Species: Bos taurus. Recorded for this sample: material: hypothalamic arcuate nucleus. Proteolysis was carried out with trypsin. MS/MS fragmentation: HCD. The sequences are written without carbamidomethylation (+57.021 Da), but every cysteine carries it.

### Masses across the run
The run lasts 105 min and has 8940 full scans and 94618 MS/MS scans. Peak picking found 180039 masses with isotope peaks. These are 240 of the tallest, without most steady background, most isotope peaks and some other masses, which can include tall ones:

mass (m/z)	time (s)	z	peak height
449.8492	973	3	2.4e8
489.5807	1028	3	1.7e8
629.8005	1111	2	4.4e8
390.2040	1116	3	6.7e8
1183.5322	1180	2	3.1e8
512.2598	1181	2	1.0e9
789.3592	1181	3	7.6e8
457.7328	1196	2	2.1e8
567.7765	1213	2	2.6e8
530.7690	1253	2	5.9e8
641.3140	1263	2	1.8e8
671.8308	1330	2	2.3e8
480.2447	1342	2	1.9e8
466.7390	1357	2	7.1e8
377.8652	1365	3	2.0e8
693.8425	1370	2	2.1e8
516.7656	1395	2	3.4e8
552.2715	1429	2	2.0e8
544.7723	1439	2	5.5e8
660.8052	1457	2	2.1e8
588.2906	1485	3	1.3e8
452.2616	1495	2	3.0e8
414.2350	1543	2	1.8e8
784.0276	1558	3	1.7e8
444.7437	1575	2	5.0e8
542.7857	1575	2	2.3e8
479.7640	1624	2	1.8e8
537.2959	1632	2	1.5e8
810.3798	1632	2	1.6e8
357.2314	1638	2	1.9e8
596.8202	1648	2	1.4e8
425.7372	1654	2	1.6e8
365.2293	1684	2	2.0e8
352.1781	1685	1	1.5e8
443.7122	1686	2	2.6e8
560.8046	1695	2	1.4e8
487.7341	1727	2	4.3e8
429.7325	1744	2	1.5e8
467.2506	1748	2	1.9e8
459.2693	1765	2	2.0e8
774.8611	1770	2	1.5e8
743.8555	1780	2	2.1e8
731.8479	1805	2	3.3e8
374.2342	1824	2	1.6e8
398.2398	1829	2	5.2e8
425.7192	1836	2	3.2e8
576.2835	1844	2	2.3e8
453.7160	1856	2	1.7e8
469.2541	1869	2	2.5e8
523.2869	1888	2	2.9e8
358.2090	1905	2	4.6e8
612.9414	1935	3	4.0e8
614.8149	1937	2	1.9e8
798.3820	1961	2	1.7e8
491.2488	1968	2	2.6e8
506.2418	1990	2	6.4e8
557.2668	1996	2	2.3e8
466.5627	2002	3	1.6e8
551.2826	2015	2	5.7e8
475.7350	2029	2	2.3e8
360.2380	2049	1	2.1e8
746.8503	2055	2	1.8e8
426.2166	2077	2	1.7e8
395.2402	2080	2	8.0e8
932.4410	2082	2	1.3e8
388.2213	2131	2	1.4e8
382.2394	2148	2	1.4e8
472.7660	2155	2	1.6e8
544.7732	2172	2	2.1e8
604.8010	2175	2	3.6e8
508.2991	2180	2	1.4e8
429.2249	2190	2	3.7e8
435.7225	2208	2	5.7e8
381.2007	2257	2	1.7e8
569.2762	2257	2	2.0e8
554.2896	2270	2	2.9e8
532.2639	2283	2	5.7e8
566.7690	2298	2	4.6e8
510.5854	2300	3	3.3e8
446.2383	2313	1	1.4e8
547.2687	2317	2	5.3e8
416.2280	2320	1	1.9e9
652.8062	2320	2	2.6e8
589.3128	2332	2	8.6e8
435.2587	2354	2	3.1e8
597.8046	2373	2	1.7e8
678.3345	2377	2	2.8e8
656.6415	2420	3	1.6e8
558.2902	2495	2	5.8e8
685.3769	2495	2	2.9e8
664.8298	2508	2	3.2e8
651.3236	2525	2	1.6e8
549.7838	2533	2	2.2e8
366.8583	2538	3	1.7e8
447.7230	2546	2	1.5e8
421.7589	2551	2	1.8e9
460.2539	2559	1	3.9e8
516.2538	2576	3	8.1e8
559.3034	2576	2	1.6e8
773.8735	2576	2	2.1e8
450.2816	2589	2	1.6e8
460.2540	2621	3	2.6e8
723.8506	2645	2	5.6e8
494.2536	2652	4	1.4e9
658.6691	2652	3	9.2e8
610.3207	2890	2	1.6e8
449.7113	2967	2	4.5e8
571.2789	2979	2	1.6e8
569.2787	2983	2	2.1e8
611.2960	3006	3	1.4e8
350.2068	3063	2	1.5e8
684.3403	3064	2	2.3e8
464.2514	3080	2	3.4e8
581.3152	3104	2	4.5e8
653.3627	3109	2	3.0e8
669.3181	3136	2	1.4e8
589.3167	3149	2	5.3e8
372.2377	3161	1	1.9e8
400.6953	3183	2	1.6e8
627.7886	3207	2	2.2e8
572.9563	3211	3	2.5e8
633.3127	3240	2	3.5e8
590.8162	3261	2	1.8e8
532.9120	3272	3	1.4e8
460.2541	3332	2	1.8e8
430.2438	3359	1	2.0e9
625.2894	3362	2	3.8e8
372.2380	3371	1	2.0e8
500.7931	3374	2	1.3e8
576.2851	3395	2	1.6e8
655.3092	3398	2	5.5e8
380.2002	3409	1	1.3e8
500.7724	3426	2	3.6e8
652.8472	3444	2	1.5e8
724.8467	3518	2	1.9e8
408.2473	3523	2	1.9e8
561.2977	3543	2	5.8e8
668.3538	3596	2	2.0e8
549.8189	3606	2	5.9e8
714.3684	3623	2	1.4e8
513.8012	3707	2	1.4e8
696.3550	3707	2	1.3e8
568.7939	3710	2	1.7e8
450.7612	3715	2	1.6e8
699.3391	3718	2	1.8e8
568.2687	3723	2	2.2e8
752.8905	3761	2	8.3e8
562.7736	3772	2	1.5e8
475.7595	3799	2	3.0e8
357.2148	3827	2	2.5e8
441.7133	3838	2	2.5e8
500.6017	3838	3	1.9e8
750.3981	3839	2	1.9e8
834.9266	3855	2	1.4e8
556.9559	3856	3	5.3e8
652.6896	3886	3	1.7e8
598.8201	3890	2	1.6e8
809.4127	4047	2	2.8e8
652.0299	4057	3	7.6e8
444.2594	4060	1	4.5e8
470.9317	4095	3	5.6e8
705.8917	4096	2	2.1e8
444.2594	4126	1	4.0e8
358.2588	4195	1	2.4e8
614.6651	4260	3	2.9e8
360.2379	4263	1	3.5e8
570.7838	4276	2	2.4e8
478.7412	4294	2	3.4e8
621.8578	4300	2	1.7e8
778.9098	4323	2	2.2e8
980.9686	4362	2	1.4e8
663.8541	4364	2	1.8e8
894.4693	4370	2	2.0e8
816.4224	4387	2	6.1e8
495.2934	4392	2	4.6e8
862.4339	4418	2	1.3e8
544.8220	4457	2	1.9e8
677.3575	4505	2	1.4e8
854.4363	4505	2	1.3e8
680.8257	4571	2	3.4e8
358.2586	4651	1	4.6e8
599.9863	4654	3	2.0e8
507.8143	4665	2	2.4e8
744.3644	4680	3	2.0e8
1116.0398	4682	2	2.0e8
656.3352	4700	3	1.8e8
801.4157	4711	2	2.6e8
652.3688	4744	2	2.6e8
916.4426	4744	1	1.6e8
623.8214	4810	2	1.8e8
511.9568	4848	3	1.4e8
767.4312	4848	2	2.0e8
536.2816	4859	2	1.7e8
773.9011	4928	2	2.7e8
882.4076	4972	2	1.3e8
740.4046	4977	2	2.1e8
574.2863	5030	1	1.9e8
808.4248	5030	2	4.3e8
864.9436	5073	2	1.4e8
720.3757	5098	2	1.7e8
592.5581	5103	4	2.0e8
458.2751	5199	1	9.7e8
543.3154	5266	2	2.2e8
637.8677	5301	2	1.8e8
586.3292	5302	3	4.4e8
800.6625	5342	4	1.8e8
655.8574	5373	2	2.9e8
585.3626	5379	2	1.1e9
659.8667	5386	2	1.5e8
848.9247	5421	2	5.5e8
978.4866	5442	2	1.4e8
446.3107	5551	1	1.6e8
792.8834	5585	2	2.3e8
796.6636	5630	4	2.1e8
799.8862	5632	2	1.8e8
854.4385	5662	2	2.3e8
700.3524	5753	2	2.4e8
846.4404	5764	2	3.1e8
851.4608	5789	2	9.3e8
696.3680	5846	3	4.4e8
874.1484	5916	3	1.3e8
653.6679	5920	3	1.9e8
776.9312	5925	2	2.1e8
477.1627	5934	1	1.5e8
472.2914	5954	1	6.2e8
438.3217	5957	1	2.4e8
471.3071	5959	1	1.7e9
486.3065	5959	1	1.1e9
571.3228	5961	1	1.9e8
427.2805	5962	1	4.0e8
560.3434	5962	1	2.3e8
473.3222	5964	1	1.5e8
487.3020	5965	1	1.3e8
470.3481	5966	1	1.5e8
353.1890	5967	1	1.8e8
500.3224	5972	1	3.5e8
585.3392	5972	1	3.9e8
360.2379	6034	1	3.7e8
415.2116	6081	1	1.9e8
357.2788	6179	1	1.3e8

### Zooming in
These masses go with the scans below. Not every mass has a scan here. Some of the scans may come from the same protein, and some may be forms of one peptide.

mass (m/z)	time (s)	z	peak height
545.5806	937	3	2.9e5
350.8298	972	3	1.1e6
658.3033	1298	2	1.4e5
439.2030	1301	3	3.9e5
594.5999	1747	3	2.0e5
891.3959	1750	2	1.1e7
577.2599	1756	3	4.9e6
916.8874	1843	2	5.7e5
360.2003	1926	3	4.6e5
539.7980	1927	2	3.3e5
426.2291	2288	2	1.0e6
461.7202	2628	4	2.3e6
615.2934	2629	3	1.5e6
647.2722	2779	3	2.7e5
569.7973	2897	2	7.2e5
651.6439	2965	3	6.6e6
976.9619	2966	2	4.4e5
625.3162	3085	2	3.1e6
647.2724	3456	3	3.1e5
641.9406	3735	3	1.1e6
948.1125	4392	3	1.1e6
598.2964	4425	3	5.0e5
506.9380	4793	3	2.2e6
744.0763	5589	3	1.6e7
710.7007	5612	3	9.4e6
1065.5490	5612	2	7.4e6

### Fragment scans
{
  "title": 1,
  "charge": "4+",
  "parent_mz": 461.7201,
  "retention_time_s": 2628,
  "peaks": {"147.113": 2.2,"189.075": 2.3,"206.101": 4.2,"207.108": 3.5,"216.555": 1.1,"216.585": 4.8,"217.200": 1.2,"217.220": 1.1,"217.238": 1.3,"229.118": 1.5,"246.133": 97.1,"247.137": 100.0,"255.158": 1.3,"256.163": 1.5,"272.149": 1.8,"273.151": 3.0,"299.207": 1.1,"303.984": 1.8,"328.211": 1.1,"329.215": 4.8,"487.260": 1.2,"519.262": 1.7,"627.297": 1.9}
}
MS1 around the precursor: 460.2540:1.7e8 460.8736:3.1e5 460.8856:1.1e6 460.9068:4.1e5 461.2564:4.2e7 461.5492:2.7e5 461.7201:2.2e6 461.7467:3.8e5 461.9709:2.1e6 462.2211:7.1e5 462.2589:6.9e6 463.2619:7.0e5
Peak identities: y1 = 147.113, y11++ = 627.297, y9++ = 519.262, b2 = 229.118, y9-CH4SO++ = 487.260
Plausible peptides:
* LDSFQDTGM[Oxidation]DHHALLK - 90%
From: Nucleobindin 2 (NUCB2, F6Q8A8)

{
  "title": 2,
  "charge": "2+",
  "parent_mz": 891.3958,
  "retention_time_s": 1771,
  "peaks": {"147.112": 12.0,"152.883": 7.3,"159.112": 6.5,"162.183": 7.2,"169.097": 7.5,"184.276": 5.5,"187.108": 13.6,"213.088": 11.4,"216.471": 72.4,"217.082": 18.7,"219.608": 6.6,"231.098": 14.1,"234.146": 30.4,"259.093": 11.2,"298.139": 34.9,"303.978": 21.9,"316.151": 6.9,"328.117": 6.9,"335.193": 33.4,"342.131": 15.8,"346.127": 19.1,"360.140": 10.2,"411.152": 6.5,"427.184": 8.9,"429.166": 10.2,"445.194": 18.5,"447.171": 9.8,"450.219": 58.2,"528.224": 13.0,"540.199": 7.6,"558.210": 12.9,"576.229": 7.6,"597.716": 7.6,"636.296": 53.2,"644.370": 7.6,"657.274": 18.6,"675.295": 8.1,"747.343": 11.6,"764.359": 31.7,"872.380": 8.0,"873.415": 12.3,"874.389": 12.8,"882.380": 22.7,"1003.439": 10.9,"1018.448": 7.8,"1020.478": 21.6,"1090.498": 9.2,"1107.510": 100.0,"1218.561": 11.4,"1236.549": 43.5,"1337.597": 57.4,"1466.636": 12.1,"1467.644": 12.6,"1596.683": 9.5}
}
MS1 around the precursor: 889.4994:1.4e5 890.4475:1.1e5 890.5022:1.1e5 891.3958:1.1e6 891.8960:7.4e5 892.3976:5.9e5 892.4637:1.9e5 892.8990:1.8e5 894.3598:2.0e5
Peak identities: y9 = 1107.510, y4 = 450.219, y11 = 1337.597, y5 = 636.296, y10 = 1236.549, b3-H2O = 298.139, y3 = 335.193, y6 = 764.359, y2 = 234.146, p-H2O++ = 882.380, y8 = 1020.478, internal-SEE = 346.127, internal-SE = 217.082, b6-H2O = 657.274, b4 = 445.194, internal-EET-H2O = 342.131, internal-ET = 231.098, b2 = 187.108, b5-H2O = 528.224, y12 M+1 = 1467.644, y12 = 1466.636, y1 = 147.112, y6-NH3 = 747.343, internal-ET-H2O = 213.088, internal-EE = 259.093, y8-NH3 = 1003.439, internal-EET = 360.140, internal-SEET = 447.171, y9-NH3 = 1090.498, b4-H2O = 427.184, b6 = 675.295, b9 = 1018.448, b2-H2O = 169.097, internal-SEE-H2O = 328.117, b3 = 316.151, a2 = 159.112
Plausible peptides:
* VSEETESQQQWDTSK - 99%
From: Spectrin beta chain (SPTBN1, A0A3Q1MXU7)

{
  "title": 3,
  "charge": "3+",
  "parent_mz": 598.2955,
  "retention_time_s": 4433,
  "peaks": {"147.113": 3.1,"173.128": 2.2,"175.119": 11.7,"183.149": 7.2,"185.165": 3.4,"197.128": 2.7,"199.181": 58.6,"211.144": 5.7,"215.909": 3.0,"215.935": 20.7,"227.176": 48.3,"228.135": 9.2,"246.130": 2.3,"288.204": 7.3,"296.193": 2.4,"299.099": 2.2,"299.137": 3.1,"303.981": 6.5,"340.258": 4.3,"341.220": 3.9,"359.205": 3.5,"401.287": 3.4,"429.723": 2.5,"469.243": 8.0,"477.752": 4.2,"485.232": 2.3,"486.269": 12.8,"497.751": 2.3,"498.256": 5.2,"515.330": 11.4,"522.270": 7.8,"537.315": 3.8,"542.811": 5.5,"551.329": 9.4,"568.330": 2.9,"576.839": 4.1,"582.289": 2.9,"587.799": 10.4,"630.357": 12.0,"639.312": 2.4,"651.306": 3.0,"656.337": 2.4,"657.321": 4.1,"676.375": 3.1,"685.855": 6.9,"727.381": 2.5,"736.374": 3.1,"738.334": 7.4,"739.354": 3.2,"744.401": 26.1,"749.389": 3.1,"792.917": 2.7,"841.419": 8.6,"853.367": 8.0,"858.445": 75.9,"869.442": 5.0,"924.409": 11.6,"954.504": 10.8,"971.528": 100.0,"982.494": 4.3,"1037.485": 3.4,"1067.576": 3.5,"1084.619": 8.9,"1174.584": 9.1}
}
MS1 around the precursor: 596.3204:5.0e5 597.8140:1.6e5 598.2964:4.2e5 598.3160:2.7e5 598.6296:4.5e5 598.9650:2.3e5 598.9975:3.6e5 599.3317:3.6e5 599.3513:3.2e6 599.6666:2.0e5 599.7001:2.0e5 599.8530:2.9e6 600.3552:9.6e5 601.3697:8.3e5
Peak identities: y1 = 175.119, y8 = 924.409, y7 = 853.367, y4 = 522.270, y6 = 738.334, b7 = 657.321, y3 = 359.205, y9 = 1037.485, b8-NH3 = 739.354, y5 = 651.306, b7-H2O = 639.312, b3-H2O = 299.099
Plausible peptides:
* NDSLAGVVIADSEYPSR - 90%
From: Synaptobrevin homolog YKT6 (YKT6, Q3T000)

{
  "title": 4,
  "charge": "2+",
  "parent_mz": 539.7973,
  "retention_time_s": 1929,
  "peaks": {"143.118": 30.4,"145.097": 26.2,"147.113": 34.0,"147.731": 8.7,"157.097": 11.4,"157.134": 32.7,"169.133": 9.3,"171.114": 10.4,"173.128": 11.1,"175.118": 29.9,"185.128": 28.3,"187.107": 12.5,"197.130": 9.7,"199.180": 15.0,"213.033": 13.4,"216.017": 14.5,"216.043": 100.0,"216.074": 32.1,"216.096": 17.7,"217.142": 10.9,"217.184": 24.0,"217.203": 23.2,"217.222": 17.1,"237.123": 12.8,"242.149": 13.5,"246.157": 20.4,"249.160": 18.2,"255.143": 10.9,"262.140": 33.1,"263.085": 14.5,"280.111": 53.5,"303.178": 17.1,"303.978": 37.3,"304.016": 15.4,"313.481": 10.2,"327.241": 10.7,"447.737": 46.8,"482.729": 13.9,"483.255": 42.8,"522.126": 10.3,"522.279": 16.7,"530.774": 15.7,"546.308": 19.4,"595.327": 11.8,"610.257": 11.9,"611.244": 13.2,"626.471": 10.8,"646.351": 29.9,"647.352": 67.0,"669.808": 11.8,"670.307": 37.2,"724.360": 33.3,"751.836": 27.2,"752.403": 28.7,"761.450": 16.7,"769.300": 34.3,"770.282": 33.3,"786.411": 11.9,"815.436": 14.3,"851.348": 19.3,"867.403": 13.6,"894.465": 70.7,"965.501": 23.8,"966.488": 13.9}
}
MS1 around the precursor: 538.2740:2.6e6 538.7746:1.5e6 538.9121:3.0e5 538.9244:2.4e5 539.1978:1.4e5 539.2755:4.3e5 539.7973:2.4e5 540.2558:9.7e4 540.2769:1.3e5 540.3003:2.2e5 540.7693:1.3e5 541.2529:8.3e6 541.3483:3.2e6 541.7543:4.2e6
Peak identities: y7 = 894.465, y7++ = 447.737, y8++ = 483.255, y1 = 147.113, y5 = 724.360, a2 = 157.134, b2 = 185.128, y8 = 965.501, b3 = 242.149
Plausible peptides:
* LAGIEERYK - 98%
From: Spectrin beta chain (SPTBN1, A0A3Q1MXU7)

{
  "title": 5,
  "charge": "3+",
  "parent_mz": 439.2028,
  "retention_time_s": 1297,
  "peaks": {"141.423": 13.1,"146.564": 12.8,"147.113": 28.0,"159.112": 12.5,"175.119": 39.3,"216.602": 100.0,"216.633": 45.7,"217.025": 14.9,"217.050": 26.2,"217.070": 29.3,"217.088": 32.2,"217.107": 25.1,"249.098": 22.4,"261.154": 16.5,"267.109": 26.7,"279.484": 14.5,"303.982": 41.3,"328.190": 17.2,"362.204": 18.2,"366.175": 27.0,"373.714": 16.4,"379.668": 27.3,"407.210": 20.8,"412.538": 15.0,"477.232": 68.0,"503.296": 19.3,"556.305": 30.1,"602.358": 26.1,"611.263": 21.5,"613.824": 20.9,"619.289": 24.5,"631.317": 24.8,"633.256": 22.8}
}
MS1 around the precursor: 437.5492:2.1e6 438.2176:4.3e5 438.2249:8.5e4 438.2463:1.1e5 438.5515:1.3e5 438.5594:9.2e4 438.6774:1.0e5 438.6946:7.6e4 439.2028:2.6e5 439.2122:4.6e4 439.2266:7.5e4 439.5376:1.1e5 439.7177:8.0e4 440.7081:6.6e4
Peak identities: y4 = 477.232, y1 = 147.113, b3 = 366.175, b2 = 267.109, b2-H2O = 249.098, b5 = 611.263, y3 = 362.204, y2 = 261.154
Plausible peptides:
* EHVMNEVDTNK - 99%
From: Nucleobindin 2 (NUCB2, F6Q8A8)

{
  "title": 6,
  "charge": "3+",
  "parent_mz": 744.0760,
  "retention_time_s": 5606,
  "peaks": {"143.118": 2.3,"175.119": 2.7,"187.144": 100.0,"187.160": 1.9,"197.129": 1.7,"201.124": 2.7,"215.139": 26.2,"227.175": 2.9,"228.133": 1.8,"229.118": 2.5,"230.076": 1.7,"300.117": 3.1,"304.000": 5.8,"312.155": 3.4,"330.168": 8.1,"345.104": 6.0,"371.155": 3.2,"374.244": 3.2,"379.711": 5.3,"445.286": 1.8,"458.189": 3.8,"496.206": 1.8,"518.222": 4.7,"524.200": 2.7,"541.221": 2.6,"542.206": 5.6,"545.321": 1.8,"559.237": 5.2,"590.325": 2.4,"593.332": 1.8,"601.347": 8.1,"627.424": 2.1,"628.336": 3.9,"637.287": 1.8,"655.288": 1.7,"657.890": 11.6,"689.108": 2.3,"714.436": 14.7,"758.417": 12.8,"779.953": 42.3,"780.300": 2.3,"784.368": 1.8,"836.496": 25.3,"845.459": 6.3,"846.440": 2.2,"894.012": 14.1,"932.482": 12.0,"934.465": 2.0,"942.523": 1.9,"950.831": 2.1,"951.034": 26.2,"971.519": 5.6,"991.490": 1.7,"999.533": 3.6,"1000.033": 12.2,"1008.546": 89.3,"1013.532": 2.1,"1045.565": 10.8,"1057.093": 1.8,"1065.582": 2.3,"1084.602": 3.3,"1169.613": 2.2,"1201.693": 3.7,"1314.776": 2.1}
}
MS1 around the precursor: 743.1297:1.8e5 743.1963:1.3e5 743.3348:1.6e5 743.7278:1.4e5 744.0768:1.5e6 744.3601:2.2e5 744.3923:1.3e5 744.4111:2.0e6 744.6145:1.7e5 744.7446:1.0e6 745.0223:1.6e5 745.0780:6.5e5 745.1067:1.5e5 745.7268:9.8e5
Peak identities: -
Plausible peptides: no reliable match

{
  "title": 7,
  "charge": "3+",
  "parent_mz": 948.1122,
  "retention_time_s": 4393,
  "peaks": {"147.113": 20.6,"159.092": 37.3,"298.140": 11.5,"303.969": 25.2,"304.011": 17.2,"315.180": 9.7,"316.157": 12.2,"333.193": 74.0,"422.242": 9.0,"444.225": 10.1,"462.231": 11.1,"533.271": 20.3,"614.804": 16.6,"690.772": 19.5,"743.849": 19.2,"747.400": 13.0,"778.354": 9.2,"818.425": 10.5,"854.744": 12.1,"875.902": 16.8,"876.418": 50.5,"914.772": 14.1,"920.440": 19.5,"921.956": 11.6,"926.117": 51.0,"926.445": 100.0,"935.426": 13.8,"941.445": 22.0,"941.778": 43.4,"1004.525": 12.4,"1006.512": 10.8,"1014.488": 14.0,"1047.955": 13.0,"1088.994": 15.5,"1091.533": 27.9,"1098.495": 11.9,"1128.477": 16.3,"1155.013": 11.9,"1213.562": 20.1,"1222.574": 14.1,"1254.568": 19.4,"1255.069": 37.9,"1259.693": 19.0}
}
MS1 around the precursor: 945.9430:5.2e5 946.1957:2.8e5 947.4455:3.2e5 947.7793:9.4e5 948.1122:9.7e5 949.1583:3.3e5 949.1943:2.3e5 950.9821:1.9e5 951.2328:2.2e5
Peak identities: y2 = 333.193, p-NH3+++ = 941.778, b24++ M+1 = 1255.069, immonium W = 159.092, y10 = 1091.533, p-H2O+++ = 941.445, y1 = 147.113, y4 = 533.271, y22++ = 1213.562, b24++ = 1254.568, y14++ = 743.849, y11++ = 614.804, b10 = 1128.477, b21-H2O++ = 1088.994, y19++ = 1014.488, b9-CH4SO = 935.426, y6 = 747.400, y9 = 1004.525, b3-H2O = 298.140, y3 = 462.231, y7 = 818.425, y3-H2O = 444.225, y2-H2O = 315.180, b14++ = 778.354
Plausible peptides:
* VDTVNHM[Oxidation]ADELINSGHSDAATIAEWK via the M+2 peak - 98%
From: Spectrin beta chain (SPTBN1, A0A3Q1MXU7)

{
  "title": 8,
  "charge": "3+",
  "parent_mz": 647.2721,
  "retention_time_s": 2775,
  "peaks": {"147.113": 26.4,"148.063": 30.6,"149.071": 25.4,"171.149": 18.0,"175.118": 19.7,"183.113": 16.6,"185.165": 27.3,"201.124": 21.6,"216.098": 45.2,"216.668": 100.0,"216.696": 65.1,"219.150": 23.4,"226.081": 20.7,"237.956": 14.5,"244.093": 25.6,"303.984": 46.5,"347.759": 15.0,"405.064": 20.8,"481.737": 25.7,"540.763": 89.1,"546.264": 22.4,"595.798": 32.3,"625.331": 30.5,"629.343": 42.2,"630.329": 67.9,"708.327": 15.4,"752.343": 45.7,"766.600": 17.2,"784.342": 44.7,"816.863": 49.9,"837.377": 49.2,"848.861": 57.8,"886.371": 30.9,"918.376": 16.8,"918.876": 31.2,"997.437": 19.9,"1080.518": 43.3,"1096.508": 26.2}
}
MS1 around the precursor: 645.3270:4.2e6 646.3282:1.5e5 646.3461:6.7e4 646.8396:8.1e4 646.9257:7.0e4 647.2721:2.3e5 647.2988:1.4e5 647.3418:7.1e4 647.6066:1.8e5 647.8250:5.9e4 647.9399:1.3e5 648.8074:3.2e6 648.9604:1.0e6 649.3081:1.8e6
Peak identities: y13++ = 848.861, y13-CH4SO++ = 816.863, y12-CH4SO++ = 752.343, a2 = 216.098, y12++ = 784.342, y9++ = 595.798, y7++ = 481.737, b2 = 244.093, y8++ = 546.264, b2-H2O = 226.081, y1 = 175.118
Plausible peptides:
* NEEDDM[Oxidation]VEMEEERLR - 90%
From: Nucleobindin 2 (NUCB2, F6Q8A8)

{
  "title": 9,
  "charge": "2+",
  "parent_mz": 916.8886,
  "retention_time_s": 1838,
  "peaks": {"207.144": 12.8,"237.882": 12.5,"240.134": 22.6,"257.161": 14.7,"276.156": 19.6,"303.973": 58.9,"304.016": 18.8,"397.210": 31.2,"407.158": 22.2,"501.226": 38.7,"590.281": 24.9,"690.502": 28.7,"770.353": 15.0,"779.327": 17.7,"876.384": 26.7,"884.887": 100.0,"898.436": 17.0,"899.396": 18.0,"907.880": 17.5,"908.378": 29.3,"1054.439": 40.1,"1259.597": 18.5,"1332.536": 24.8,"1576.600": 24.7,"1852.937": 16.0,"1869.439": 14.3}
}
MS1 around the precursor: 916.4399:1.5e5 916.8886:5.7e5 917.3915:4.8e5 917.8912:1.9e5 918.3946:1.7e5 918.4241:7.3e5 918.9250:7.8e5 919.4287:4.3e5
Peak identities: p-CH4SO++ = 884.887, y9 = 1054.439, b4 = 501.226, p-NH3++ = 908.378, y5 = 590.281, y11 = 1332.536, y13 = 1576.600, b2-NH3 = 240.134, y2 = 276.156, b6 = 779.327, p-H2O++ = 907.880, b2 = 257.161
Plausible peptides:
* KQEDFMTTM[Oxidation]DANEEK - 90%
From: Spectrin beta chain (SPTBN1, A0A3Q1MXU7)

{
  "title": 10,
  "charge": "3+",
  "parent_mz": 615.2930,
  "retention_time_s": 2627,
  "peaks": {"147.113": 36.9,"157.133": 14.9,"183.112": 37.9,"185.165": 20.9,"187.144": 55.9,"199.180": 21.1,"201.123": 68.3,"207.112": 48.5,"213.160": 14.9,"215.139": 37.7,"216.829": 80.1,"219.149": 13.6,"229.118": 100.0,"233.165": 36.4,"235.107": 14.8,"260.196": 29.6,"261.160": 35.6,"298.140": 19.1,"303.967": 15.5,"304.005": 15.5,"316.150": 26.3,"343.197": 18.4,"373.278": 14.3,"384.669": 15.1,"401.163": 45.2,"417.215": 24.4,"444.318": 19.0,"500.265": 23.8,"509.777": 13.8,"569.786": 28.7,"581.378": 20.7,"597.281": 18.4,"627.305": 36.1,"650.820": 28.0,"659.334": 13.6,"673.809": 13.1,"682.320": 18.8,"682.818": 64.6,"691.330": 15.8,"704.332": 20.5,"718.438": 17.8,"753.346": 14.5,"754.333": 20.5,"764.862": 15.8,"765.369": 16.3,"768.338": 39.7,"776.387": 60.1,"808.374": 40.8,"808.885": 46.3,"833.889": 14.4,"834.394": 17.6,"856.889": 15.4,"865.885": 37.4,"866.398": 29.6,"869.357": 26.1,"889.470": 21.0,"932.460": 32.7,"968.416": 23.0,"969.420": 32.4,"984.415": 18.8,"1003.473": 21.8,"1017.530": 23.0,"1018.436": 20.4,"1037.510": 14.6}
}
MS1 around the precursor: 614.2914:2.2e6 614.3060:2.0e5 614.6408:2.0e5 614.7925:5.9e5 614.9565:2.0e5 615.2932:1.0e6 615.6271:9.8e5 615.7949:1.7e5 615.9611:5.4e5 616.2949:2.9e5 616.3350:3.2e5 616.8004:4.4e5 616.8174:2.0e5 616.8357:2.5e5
The same neutral mass as scan 1, at another charge and at about the same time. Shared peaks include that scan's b2, y1 and y11++.
Peak identities: b2 = 229.118, a2 = 201.123, y12-NH3++ = 682.818, y3++ = 187.144, y14++ = 808.374, y15++ = 865.885, y1 = 147.113, y11++ = 627.305, y2 = 260.196, y10++ = 569.786, b3 = 316.150, y5 = 581.378, b3-H2O = 298.140, y4 = 444.318, y12-H2O++ = 682.320, y6 = 718.438, y15-CH4SO++ M+1 = 834.394, y13++ M+1 = 765.369, y12++ = 691.330, y13++ = 764.862, y15-H2O++ = 856.889, y9 = 1037.510, y15-CH4SO++ = 833.889, y3 = 373.278, y12-CH4SO++ = 659.334
Plausible peptides:
* LDSFQDTGM[Oxidation]DHHALLK - 99%
From: Nucleobindin 2 (NUCB2, F6Q8A8)

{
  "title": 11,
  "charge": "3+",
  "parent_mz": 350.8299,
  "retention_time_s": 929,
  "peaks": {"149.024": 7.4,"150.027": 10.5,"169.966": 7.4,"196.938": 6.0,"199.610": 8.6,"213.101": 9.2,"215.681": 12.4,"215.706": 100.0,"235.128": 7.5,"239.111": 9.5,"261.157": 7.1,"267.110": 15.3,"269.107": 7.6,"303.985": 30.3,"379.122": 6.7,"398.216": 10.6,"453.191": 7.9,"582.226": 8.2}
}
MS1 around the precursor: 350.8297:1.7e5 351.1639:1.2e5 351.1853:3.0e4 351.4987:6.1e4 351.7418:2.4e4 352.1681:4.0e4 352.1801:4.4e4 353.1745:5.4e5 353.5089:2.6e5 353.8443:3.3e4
Peak identities: b2 = 267.110, y3 = 398.216, a2 = 239.111, y3++ = 199.610, b4 = 582.226, b3 = 453.191, y4++ = 235.128, y2 = 261.157
Plausible peptides:
* HEWEAHNK - 99%
From: Spectrin beta chain (SPTBN1, A0A3Q1MXU7)

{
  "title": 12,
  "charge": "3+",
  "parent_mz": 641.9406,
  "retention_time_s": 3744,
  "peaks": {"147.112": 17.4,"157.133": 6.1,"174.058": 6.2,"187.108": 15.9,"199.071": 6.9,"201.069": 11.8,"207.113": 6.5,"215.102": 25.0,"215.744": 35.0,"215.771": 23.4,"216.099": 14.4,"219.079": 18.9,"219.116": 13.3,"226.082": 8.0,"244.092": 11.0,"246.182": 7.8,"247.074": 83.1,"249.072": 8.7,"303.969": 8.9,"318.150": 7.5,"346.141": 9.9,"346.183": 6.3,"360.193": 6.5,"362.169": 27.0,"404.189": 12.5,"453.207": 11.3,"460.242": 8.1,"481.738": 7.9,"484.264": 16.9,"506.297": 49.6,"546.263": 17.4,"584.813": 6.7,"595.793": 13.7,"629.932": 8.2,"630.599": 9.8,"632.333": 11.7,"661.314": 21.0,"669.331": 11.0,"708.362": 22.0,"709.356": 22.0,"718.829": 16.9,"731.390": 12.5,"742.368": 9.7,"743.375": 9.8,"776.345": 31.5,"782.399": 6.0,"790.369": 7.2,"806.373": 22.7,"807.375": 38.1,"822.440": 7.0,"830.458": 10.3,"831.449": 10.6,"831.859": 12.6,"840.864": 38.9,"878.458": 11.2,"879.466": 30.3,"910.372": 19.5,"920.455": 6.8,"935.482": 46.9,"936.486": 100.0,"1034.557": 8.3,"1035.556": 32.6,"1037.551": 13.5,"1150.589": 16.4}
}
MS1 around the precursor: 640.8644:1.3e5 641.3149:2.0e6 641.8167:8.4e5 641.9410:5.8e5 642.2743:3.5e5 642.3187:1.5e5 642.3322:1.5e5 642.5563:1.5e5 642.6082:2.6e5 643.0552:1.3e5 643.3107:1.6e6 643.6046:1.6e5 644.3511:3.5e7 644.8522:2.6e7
Against scan 8, this peptide measures about 15.99 Da lighter. Shared peaks include scan 8's b2, y7++, y8++ and y9++. Moved by the same mass, divided by the ion's charge: scan 8's y12++ to 776.345, y13++ to 840.864.
Peak identities: y13++ = 840.864, y12++ = 776.345, y10++ = 661.314, y8++ = 546.263, y11++ = 718.829, a2 = 216.099, y9++ = 595.793, y13-H2O++ = 831.859, b2 = 244.092, b2-H2O = 226.082, y7++ = 481.738
Plausible peptides:
* NEEDDMVEMEEERLR - 99%
From: Nucleobindin 2 (NUCB2, F6Q8A8)
Likely interfering peptide: MDVGGLSDPYVK, charge 2, m/z 640.81; its peaks: y1 = 147.112, y2 = 246.182, b2 = 247.074, b3 = 346.141, y4 = 506.297, y8 = 878.458, y9 = 935.482, y10 = 1034.557

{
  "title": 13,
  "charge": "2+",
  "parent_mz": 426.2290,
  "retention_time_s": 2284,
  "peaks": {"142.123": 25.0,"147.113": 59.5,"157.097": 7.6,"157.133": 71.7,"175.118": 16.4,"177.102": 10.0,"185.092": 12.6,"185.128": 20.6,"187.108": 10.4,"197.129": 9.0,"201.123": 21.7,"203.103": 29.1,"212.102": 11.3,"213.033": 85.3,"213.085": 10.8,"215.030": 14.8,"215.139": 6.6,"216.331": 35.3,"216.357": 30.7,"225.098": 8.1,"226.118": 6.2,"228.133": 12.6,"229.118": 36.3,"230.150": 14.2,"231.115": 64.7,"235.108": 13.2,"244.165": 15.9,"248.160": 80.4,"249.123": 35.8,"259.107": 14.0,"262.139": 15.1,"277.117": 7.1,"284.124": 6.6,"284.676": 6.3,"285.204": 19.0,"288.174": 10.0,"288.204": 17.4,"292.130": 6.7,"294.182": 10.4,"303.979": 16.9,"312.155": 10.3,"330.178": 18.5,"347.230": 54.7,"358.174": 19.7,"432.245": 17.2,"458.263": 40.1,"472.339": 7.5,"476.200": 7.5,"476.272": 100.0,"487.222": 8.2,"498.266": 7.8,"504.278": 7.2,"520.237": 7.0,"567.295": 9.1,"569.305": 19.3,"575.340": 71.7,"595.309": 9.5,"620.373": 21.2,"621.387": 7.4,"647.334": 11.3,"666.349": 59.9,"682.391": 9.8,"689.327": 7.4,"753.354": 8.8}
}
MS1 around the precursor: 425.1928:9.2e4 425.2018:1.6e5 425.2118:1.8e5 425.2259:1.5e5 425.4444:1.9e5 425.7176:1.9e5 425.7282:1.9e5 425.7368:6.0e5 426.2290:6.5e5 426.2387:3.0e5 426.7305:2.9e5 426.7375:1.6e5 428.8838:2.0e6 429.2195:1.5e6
Peak identities: y4 = 476.272, y2 = 248.160, y5 = 575.340, y1 = 147.113, y3 = 347.230, y4-H2O = 458.263, a2 = 249.123, b3-H2O = 358.174, y2-H2O = 230.150, b2-H2O = 259.107, y5++ = 288.174, b4-H2O = 487.222, b2 = 277.117
Plausible peptides:
* FEVEVTK - 70%
* EFVEVTK - 5%
* none of these - 25%
From: Dynein axonemal heavy chain 8 (DNAH8, E1B9R5), if the peptide is right

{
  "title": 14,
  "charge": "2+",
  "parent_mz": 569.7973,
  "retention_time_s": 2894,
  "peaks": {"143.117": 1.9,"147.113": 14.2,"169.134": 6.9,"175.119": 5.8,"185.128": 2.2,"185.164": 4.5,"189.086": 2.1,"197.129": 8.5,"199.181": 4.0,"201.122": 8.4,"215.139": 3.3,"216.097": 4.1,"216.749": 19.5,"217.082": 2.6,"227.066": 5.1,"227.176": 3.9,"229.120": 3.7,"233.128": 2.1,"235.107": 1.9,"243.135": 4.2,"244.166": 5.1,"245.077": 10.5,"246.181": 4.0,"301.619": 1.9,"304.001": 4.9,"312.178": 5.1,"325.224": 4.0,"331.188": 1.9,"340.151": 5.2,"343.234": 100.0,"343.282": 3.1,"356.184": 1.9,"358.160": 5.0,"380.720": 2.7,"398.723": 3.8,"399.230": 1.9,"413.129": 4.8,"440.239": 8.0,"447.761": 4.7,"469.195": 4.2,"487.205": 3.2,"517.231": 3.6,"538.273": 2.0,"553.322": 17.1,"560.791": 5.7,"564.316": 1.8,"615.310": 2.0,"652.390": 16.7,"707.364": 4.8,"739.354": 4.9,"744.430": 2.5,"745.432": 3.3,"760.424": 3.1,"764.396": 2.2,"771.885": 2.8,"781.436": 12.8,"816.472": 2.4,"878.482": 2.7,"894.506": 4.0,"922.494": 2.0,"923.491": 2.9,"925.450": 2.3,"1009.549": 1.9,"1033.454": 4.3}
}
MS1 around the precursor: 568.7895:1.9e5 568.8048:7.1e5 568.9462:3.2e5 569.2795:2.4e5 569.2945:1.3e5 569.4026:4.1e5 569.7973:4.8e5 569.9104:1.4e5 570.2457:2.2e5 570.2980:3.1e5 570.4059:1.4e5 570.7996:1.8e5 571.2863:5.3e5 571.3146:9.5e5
Peak identities: y4 = 553.322, y5 = 652.390, y6 = 781.436, b2 = 245.077, y3 = 440.239, y1 = 175.119, p-H2O++ = 560.791, b3-H2O = 340.151, b2-H2O = 227.066, y2 = 312.178, b3 = 358.160, y7++ = 447.761, b4-H2O = 469.195, y7 = 894.506, b4 = 487.205, a2 = 217.082, y6-NH3 = 764.396, y8 = 1009.549
Plausible peptides:
* EDLEVIQHR - 99%
From: Spectrin beta chain (SPTBN1, A0A3Q1MXU7)

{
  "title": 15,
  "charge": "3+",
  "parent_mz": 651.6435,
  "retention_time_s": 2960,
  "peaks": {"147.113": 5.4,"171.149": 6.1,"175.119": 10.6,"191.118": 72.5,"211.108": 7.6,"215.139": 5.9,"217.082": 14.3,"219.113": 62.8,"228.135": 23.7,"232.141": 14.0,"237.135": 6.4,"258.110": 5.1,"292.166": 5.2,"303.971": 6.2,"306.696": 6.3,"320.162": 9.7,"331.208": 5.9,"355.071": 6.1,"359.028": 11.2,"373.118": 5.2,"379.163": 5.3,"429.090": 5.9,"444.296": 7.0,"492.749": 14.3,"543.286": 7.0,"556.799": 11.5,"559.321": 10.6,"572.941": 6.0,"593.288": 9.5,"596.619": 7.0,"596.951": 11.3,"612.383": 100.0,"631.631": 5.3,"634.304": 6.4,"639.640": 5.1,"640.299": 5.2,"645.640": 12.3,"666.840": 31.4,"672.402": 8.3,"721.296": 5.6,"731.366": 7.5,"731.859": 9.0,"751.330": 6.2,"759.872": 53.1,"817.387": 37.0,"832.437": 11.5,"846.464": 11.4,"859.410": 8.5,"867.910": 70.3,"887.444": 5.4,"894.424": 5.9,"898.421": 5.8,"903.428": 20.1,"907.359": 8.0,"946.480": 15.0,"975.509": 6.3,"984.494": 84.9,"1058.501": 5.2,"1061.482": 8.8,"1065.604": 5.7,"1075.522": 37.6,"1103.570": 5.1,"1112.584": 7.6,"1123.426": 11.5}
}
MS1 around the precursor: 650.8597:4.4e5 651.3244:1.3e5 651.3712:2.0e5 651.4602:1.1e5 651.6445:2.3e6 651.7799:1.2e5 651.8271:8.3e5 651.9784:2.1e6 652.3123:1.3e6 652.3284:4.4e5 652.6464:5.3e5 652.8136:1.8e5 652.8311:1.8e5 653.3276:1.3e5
Peak identities: y5 = 612.383, y8 = 984.494, a2 = 191.118, y15++ = 867.910, b2 = 219.113, y13++ = 759.872, y14++ = 817.387, y11++ = 666.840, y16++ = 903.428, y8++ = 492.749, internal-TD = 217.082, p-H2O+++ = 645.640, y9++ = 556.799, y1 = 175.119, b3 = 320.162, y9 = 1112.584, y12++ = 731.366, y5++ = 306.696, y16-H2O++ = 894.424, y7 = 887.444, a3 = 292.166, internal-PCD = 373.118
Plausible peptides:
* FATDGEGYKPCDPQVIR - 99%
From: Spectrin beta chain (SPTBN1, A0A3Q1MXU7)
Likely interfering peptide: VQENCIDLVGR, charge 2, m/z 651.83; its peaks: b2 = 228.135, y2 = 232.141, y3 = 331.208, y4 = 444.296, y5 = 559.321, y6 = 672.402, y7 = 832.437, y8 = 946.480, y9 = 1075.522

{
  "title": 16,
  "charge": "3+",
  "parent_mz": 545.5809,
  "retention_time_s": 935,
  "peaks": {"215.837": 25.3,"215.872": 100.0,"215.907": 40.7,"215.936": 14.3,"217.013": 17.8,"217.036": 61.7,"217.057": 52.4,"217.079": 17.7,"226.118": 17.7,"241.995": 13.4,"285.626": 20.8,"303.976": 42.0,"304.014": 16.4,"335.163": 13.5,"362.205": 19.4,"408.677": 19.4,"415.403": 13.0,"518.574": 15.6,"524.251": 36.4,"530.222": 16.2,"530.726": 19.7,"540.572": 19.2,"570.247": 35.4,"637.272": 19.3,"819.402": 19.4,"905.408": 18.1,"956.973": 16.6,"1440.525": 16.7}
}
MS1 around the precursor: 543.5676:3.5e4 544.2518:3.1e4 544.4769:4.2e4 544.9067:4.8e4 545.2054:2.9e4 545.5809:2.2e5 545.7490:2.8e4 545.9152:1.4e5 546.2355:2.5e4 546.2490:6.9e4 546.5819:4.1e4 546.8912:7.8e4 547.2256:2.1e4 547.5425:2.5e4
Peak identities: y9-H2O++ = 524.251, b4 = 570.247, b4++ = 285.626, b8++ M+1 = 530.726, b6++ = 408.677, y3 = 362.205, b10++ = 637.272, b8++ = 530.222, b5++ = 335.163
Plausible peptides:
* M[Oxidation]REHVM[Oxidation]NEVDTNK - 90%
From: Nucleobindin 2 (NUCB2, F6Q8A8)

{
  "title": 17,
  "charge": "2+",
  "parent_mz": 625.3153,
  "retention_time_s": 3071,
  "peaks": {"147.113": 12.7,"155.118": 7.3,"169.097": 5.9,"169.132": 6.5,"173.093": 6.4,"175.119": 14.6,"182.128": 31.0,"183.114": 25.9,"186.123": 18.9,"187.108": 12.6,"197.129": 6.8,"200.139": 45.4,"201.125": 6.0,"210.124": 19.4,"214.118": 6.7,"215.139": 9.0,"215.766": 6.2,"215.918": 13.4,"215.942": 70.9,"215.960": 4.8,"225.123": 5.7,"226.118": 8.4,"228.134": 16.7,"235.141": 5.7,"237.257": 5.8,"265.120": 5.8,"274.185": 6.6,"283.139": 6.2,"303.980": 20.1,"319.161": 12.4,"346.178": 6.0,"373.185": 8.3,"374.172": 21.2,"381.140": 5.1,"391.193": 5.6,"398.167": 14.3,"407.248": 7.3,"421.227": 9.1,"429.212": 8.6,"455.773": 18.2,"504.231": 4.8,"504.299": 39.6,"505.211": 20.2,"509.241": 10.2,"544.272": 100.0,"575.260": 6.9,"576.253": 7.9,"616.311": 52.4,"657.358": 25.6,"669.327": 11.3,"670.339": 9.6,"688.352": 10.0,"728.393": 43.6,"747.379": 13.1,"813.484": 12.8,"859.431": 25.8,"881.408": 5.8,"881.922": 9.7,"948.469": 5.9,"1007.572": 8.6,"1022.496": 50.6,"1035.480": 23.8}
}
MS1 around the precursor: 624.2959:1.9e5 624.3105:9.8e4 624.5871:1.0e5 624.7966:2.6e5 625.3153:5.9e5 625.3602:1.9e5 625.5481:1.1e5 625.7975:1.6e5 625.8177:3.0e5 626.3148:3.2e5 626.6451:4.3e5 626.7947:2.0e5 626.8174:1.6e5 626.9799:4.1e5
Peak identities: y5 = 544.272, p-H2O++ = 616.311, y9 = 1022.496, a2 = 200.139, y7 = 728.393, y8 = 859.431, y6 = 657.358, b3-NH3 = 374.172, b4-NH3 = 505.211, b2-H2O = 210.124, b2 = 228.134, internal-PQGD = 398.167, y1 = 147.113, y3 = 319.161, b6-H2O = 688.352, y4-H2O = 429.212, internal-PQ = 226.118, b3-H2O = 373.185, b5-NH3 = 576.253, b5-H2O = 575.260, internal-PQG = 283.139, b3 = 391.193, b4-H2O = 504.231
Plausible peptides:
* QVYMALPQGDK - 99%
From: Glutamine synthetase (GLUL, P15103)

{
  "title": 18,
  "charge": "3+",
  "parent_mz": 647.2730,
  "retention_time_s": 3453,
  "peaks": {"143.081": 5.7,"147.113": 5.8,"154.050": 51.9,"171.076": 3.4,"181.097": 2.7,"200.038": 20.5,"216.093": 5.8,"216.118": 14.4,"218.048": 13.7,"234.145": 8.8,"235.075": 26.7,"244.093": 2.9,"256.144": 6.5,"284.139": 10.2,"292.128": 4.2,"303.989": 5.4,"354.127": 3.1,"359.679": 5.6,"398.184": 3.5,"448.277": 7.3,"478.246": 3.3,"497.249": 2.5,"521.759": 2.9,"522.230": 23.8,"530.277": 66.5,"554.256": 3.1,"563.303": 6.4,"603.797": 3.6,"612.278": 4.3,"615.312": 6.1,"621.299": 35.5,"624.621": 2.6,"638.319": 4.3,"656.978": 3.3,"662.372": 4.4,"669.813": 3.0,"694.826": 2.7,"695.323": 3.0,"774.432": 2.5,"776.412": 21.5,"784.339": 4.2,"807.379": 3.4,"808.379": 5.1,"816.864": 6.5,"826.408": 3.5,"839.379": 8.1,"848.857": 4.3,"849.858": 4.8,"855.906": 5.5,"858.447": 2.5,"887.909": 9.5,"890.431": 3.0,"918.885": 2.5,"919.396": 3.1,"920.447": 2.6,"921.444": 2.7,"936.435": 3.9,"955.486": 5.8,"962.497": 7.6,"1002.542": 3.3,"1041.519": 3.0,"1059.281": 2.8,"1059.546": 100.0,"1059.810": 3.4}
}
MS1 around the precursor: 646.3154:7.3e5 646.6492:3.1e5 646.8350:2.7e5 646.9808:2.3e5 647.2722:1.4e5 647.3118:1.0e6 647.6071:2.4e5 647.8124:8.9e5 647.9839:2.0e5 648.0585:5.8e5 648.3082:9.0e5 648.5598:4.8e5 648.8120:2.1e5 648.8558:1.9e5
The same precursor as scan 8, but 11 min later. A modification may sit on another residue here, which would move the fragments between the two sites. The peaks in common include scan 8's b2, y12++ and y13++.
Peak identities: y13-CH4SO++ = 816.864, y13++ = 848.857, y12++ = 784.339, y9++ = 603.797, y8++ = 554.256, b2 = 244.093
Plausible peptides:
* NEEDDMVEM[Oxidation]EEERLR - 90%
From: Nucleobindin 2 (NUCB2, F6Q8A8)

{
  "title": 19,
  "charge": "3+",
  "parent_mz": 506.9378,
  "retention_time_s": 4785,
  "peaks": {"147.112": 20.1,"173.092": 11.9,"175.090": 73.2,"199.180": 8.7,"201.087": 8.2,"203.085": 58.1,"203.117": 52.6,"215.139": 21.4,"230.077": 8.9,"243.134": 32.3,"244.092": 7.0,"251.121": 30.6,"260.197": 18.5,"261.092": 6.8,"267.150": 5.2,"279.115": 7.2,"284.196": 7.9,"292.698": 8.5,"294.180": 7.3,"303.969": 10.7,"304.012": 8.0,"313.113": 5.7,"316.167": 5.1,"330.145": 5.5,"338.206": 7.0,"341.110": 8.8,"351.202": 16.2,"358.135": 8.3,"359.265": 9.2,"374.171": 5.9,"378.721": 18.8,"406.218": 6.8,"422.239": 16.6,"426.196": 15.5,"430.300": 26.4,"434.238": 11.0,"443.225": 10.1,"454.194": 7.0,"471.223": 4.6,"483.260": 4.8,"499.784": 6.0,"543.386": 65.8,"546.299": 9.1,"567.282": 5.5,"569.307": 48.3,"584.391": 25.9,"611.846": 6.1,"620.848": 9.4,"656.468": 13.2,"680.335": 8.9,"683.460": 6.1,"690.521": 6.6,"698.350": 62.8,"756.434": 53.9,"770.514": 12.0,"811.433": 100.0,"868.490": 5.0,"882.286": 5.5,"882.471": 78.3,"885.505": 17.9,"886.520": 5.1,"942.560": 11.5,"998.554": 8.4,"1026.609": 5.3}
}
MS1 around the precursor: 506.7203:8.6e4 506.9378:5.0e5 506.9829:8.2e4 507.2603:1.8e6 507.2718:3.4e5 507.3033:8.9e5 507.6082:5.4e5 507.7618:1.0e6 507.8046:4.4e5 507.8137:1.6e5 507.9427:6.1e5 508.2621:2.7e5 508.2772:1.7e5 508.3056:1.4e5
Peak identities: y6 = 756.434, a2 = 251.121, y1 = 147.112, y6++ = 378.721, y7-H2O++ = 434.238, y10++ = 620.848, y4 = 546.299, y8 = 998.554, b2 = 279.115, y10-H2O++ = 611.846, y8++ = 499.784
Plausible peptides:
* FMELLEPLNERK - 90%
From: Spectrin beta chain (SPTBN1, A0A3Q1MXU7)
Likely interfering peptide: MAIEFAGFK, charge 2, m/z 507.26; its peaks: b2 = 203.085, y2 = 294.180, b3 = 316.167, y3 = 351.202, y4 = 422.239, y5 = 569.307, y6 = 698.350, y7 = 811.433, y8 = 882.471

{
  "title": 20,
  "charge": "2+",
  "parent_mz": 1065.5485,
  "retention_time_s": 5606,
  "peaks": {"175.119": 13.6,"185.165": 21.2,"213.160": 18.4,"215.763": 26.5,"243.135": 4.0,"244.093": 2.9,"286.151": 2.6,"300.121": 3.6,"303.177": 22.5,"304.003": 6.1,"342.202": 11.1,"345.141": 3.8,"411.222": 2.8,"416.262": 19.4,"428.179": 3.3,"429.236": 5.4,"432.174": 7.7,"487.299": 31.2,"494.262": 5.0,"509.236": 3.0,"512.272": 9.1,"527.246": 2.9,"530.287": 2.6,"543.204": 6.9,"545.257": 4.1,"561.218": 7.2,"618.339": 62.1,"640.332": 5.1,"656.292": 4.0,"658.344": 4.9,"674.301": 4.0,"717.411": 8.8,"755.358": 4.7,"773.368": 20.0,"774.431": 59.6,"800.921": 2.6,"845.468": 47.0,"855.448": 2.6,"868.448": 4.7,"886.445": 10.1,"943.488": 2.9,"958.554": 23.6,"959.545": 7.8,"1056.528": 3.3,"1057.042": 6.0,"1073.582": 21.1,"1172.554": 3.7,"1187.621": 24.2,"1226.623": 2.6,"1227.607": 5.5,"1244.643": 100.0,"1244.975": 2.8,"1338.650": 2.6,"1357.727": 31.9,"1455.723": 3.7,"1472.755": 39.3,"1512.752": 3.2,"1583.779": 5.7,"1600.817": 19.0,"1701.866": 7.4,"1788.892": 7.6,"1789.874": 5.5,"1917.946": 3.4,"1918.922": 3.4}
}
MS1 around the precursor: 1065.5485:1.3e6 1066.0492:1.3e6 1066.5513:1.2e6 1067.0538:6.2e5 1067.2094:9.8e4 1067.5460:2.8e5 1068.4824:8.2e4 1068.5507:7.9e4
Peak identities: y12 = 1244.643, y5 = 618.339, y7 = 774.431, y8 = 845.468, y14 = 1472.755, y13 = 1357.727, y4 = 487.299, y11 = 1187.621, y9 = 958.554, y2 = 303.177, a2 = 185.165, y10 = 1073.582, b7 = 773.368, y3 = 416.262, y15 = 1600.817, b2 = 213.160, y1 = 175.119, b3 = 342.202, b8 = 886.445, b5-H2O = 512.272, y6 = 717.411, internal-STQD = 432.174, y17 = 1788.892, y16 = 1701.866, p-NH3++ = 1057.042, y15-NH3 = 1583.779, y12-NH3 = 1227.607, b4 = 429.236, b6-H2O = 640.332, b6 = 658.344, b8-H2O = 868.448, b7-H2O = 755.358, internal-IE = 243.135, internal-TQD = 345.141, b11 = 1172.554, y14-NH3 = 1455.723, y18 = 1917.946, b15 = 1512.752, internal-QD = 244.093, b4-H2O = 411.222, b13-H2O = 1338.650, y12-H2O = 1226.623, y2-NH3 = 286.151, b5 = 530.287
Plausible peptides:
* VIESTQDLGNDLAGVMALQR - 99%
From: Spectrin beta chain (SPTBN1, A0A3Q1MXU7)

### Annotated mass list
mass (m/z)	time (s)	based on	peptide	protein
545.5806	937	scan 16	M[Oxidation]REHVM[Oxidation]NEVDTNK	NUCB2
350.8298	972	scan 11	HEWEAHNK	SPTBN1
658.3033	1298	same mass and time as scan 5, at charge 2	EHVMNEVDTNK	NUCB2
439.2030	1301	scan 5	EHVMNEVDTNK	NUCB2
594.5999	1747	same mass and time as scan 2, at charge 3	VSEETESQQQWDTSK	SPTBN1
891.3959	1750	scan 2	VSEETESQQQWDTSK	SPTBN1
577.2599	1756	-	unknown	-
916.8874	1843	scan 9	KQEDFMTTM[Oxidation]DANEEK	SPTBN1
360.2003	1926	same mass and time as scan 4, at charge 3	LAGIEERYK	SPTBN1
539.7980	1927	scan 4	LAGIEERYK	SPTBN1
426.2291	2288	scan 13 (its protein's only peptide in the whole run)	FEVEVTK (uncertain)	DNAH8, if the peptide is right (rests on one peptide)
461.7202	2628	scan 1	LDSFQDTGM[Oxidation]DHHALLK	NUCB2
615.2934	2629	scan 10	LDSFQDTGM[Oxidation]DHHALLK	NUCB2
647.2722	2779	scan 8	NEEDDM[Oxidation]VEMEEERLR	NUCB2
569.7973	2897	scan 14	EDLEVIQHR	SPTBN1
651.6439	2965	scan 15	FATDGEGYKPCDPQVIR	SPTBN1
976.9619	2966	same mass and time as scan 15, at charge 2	FATDGEGYKPCDPQVIR	SPTBN1
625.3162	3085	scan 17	QVYMALPQGDK	GLUL
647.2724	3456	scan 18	NEEDDMVEM[Oxidation]EEERLR	NUCB2
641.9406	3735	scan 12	NEEDDMVEMEEERLR	NUCB2
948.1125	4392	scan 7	VDTVNHM[Oxidation]ADELINSGHSDAATIAEWK via the M+2 peak	SPTBN1
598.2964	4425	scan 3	NDSLAGVVIADSEYPSR	YKT6
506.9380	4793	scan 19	FMELLEPLNERK	SPTBN1
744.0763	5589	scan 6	unknown	-
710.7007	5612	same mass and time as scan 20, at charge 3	VIESTQDLGNDLAGVMALQR	SPTBN1
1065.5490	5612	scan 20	VIESTQDLGNDLAGVMALQR	SPTBN1

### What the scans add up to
- Scans 1, 5, 8, 10, 12, 16 and 18: 4 peptides of Nucleobindin 2 (NUCB2, F6Q8A8). These scans cover residues 136-151 and 296-323 of its 429 residues.
- Scans 2, 4, 7, 9, 11, 14, 15, 19 and 20: 9 peptides of Spectrin beta chain (SPTBN1, A0A3Q1MXU7). These scans cover residues 594-610, 824-832, 882-890, 977-996, 1210-1224, 1467-1478, 1754-1779, 2108-2122 and 2207-2214 of its 2363 residues.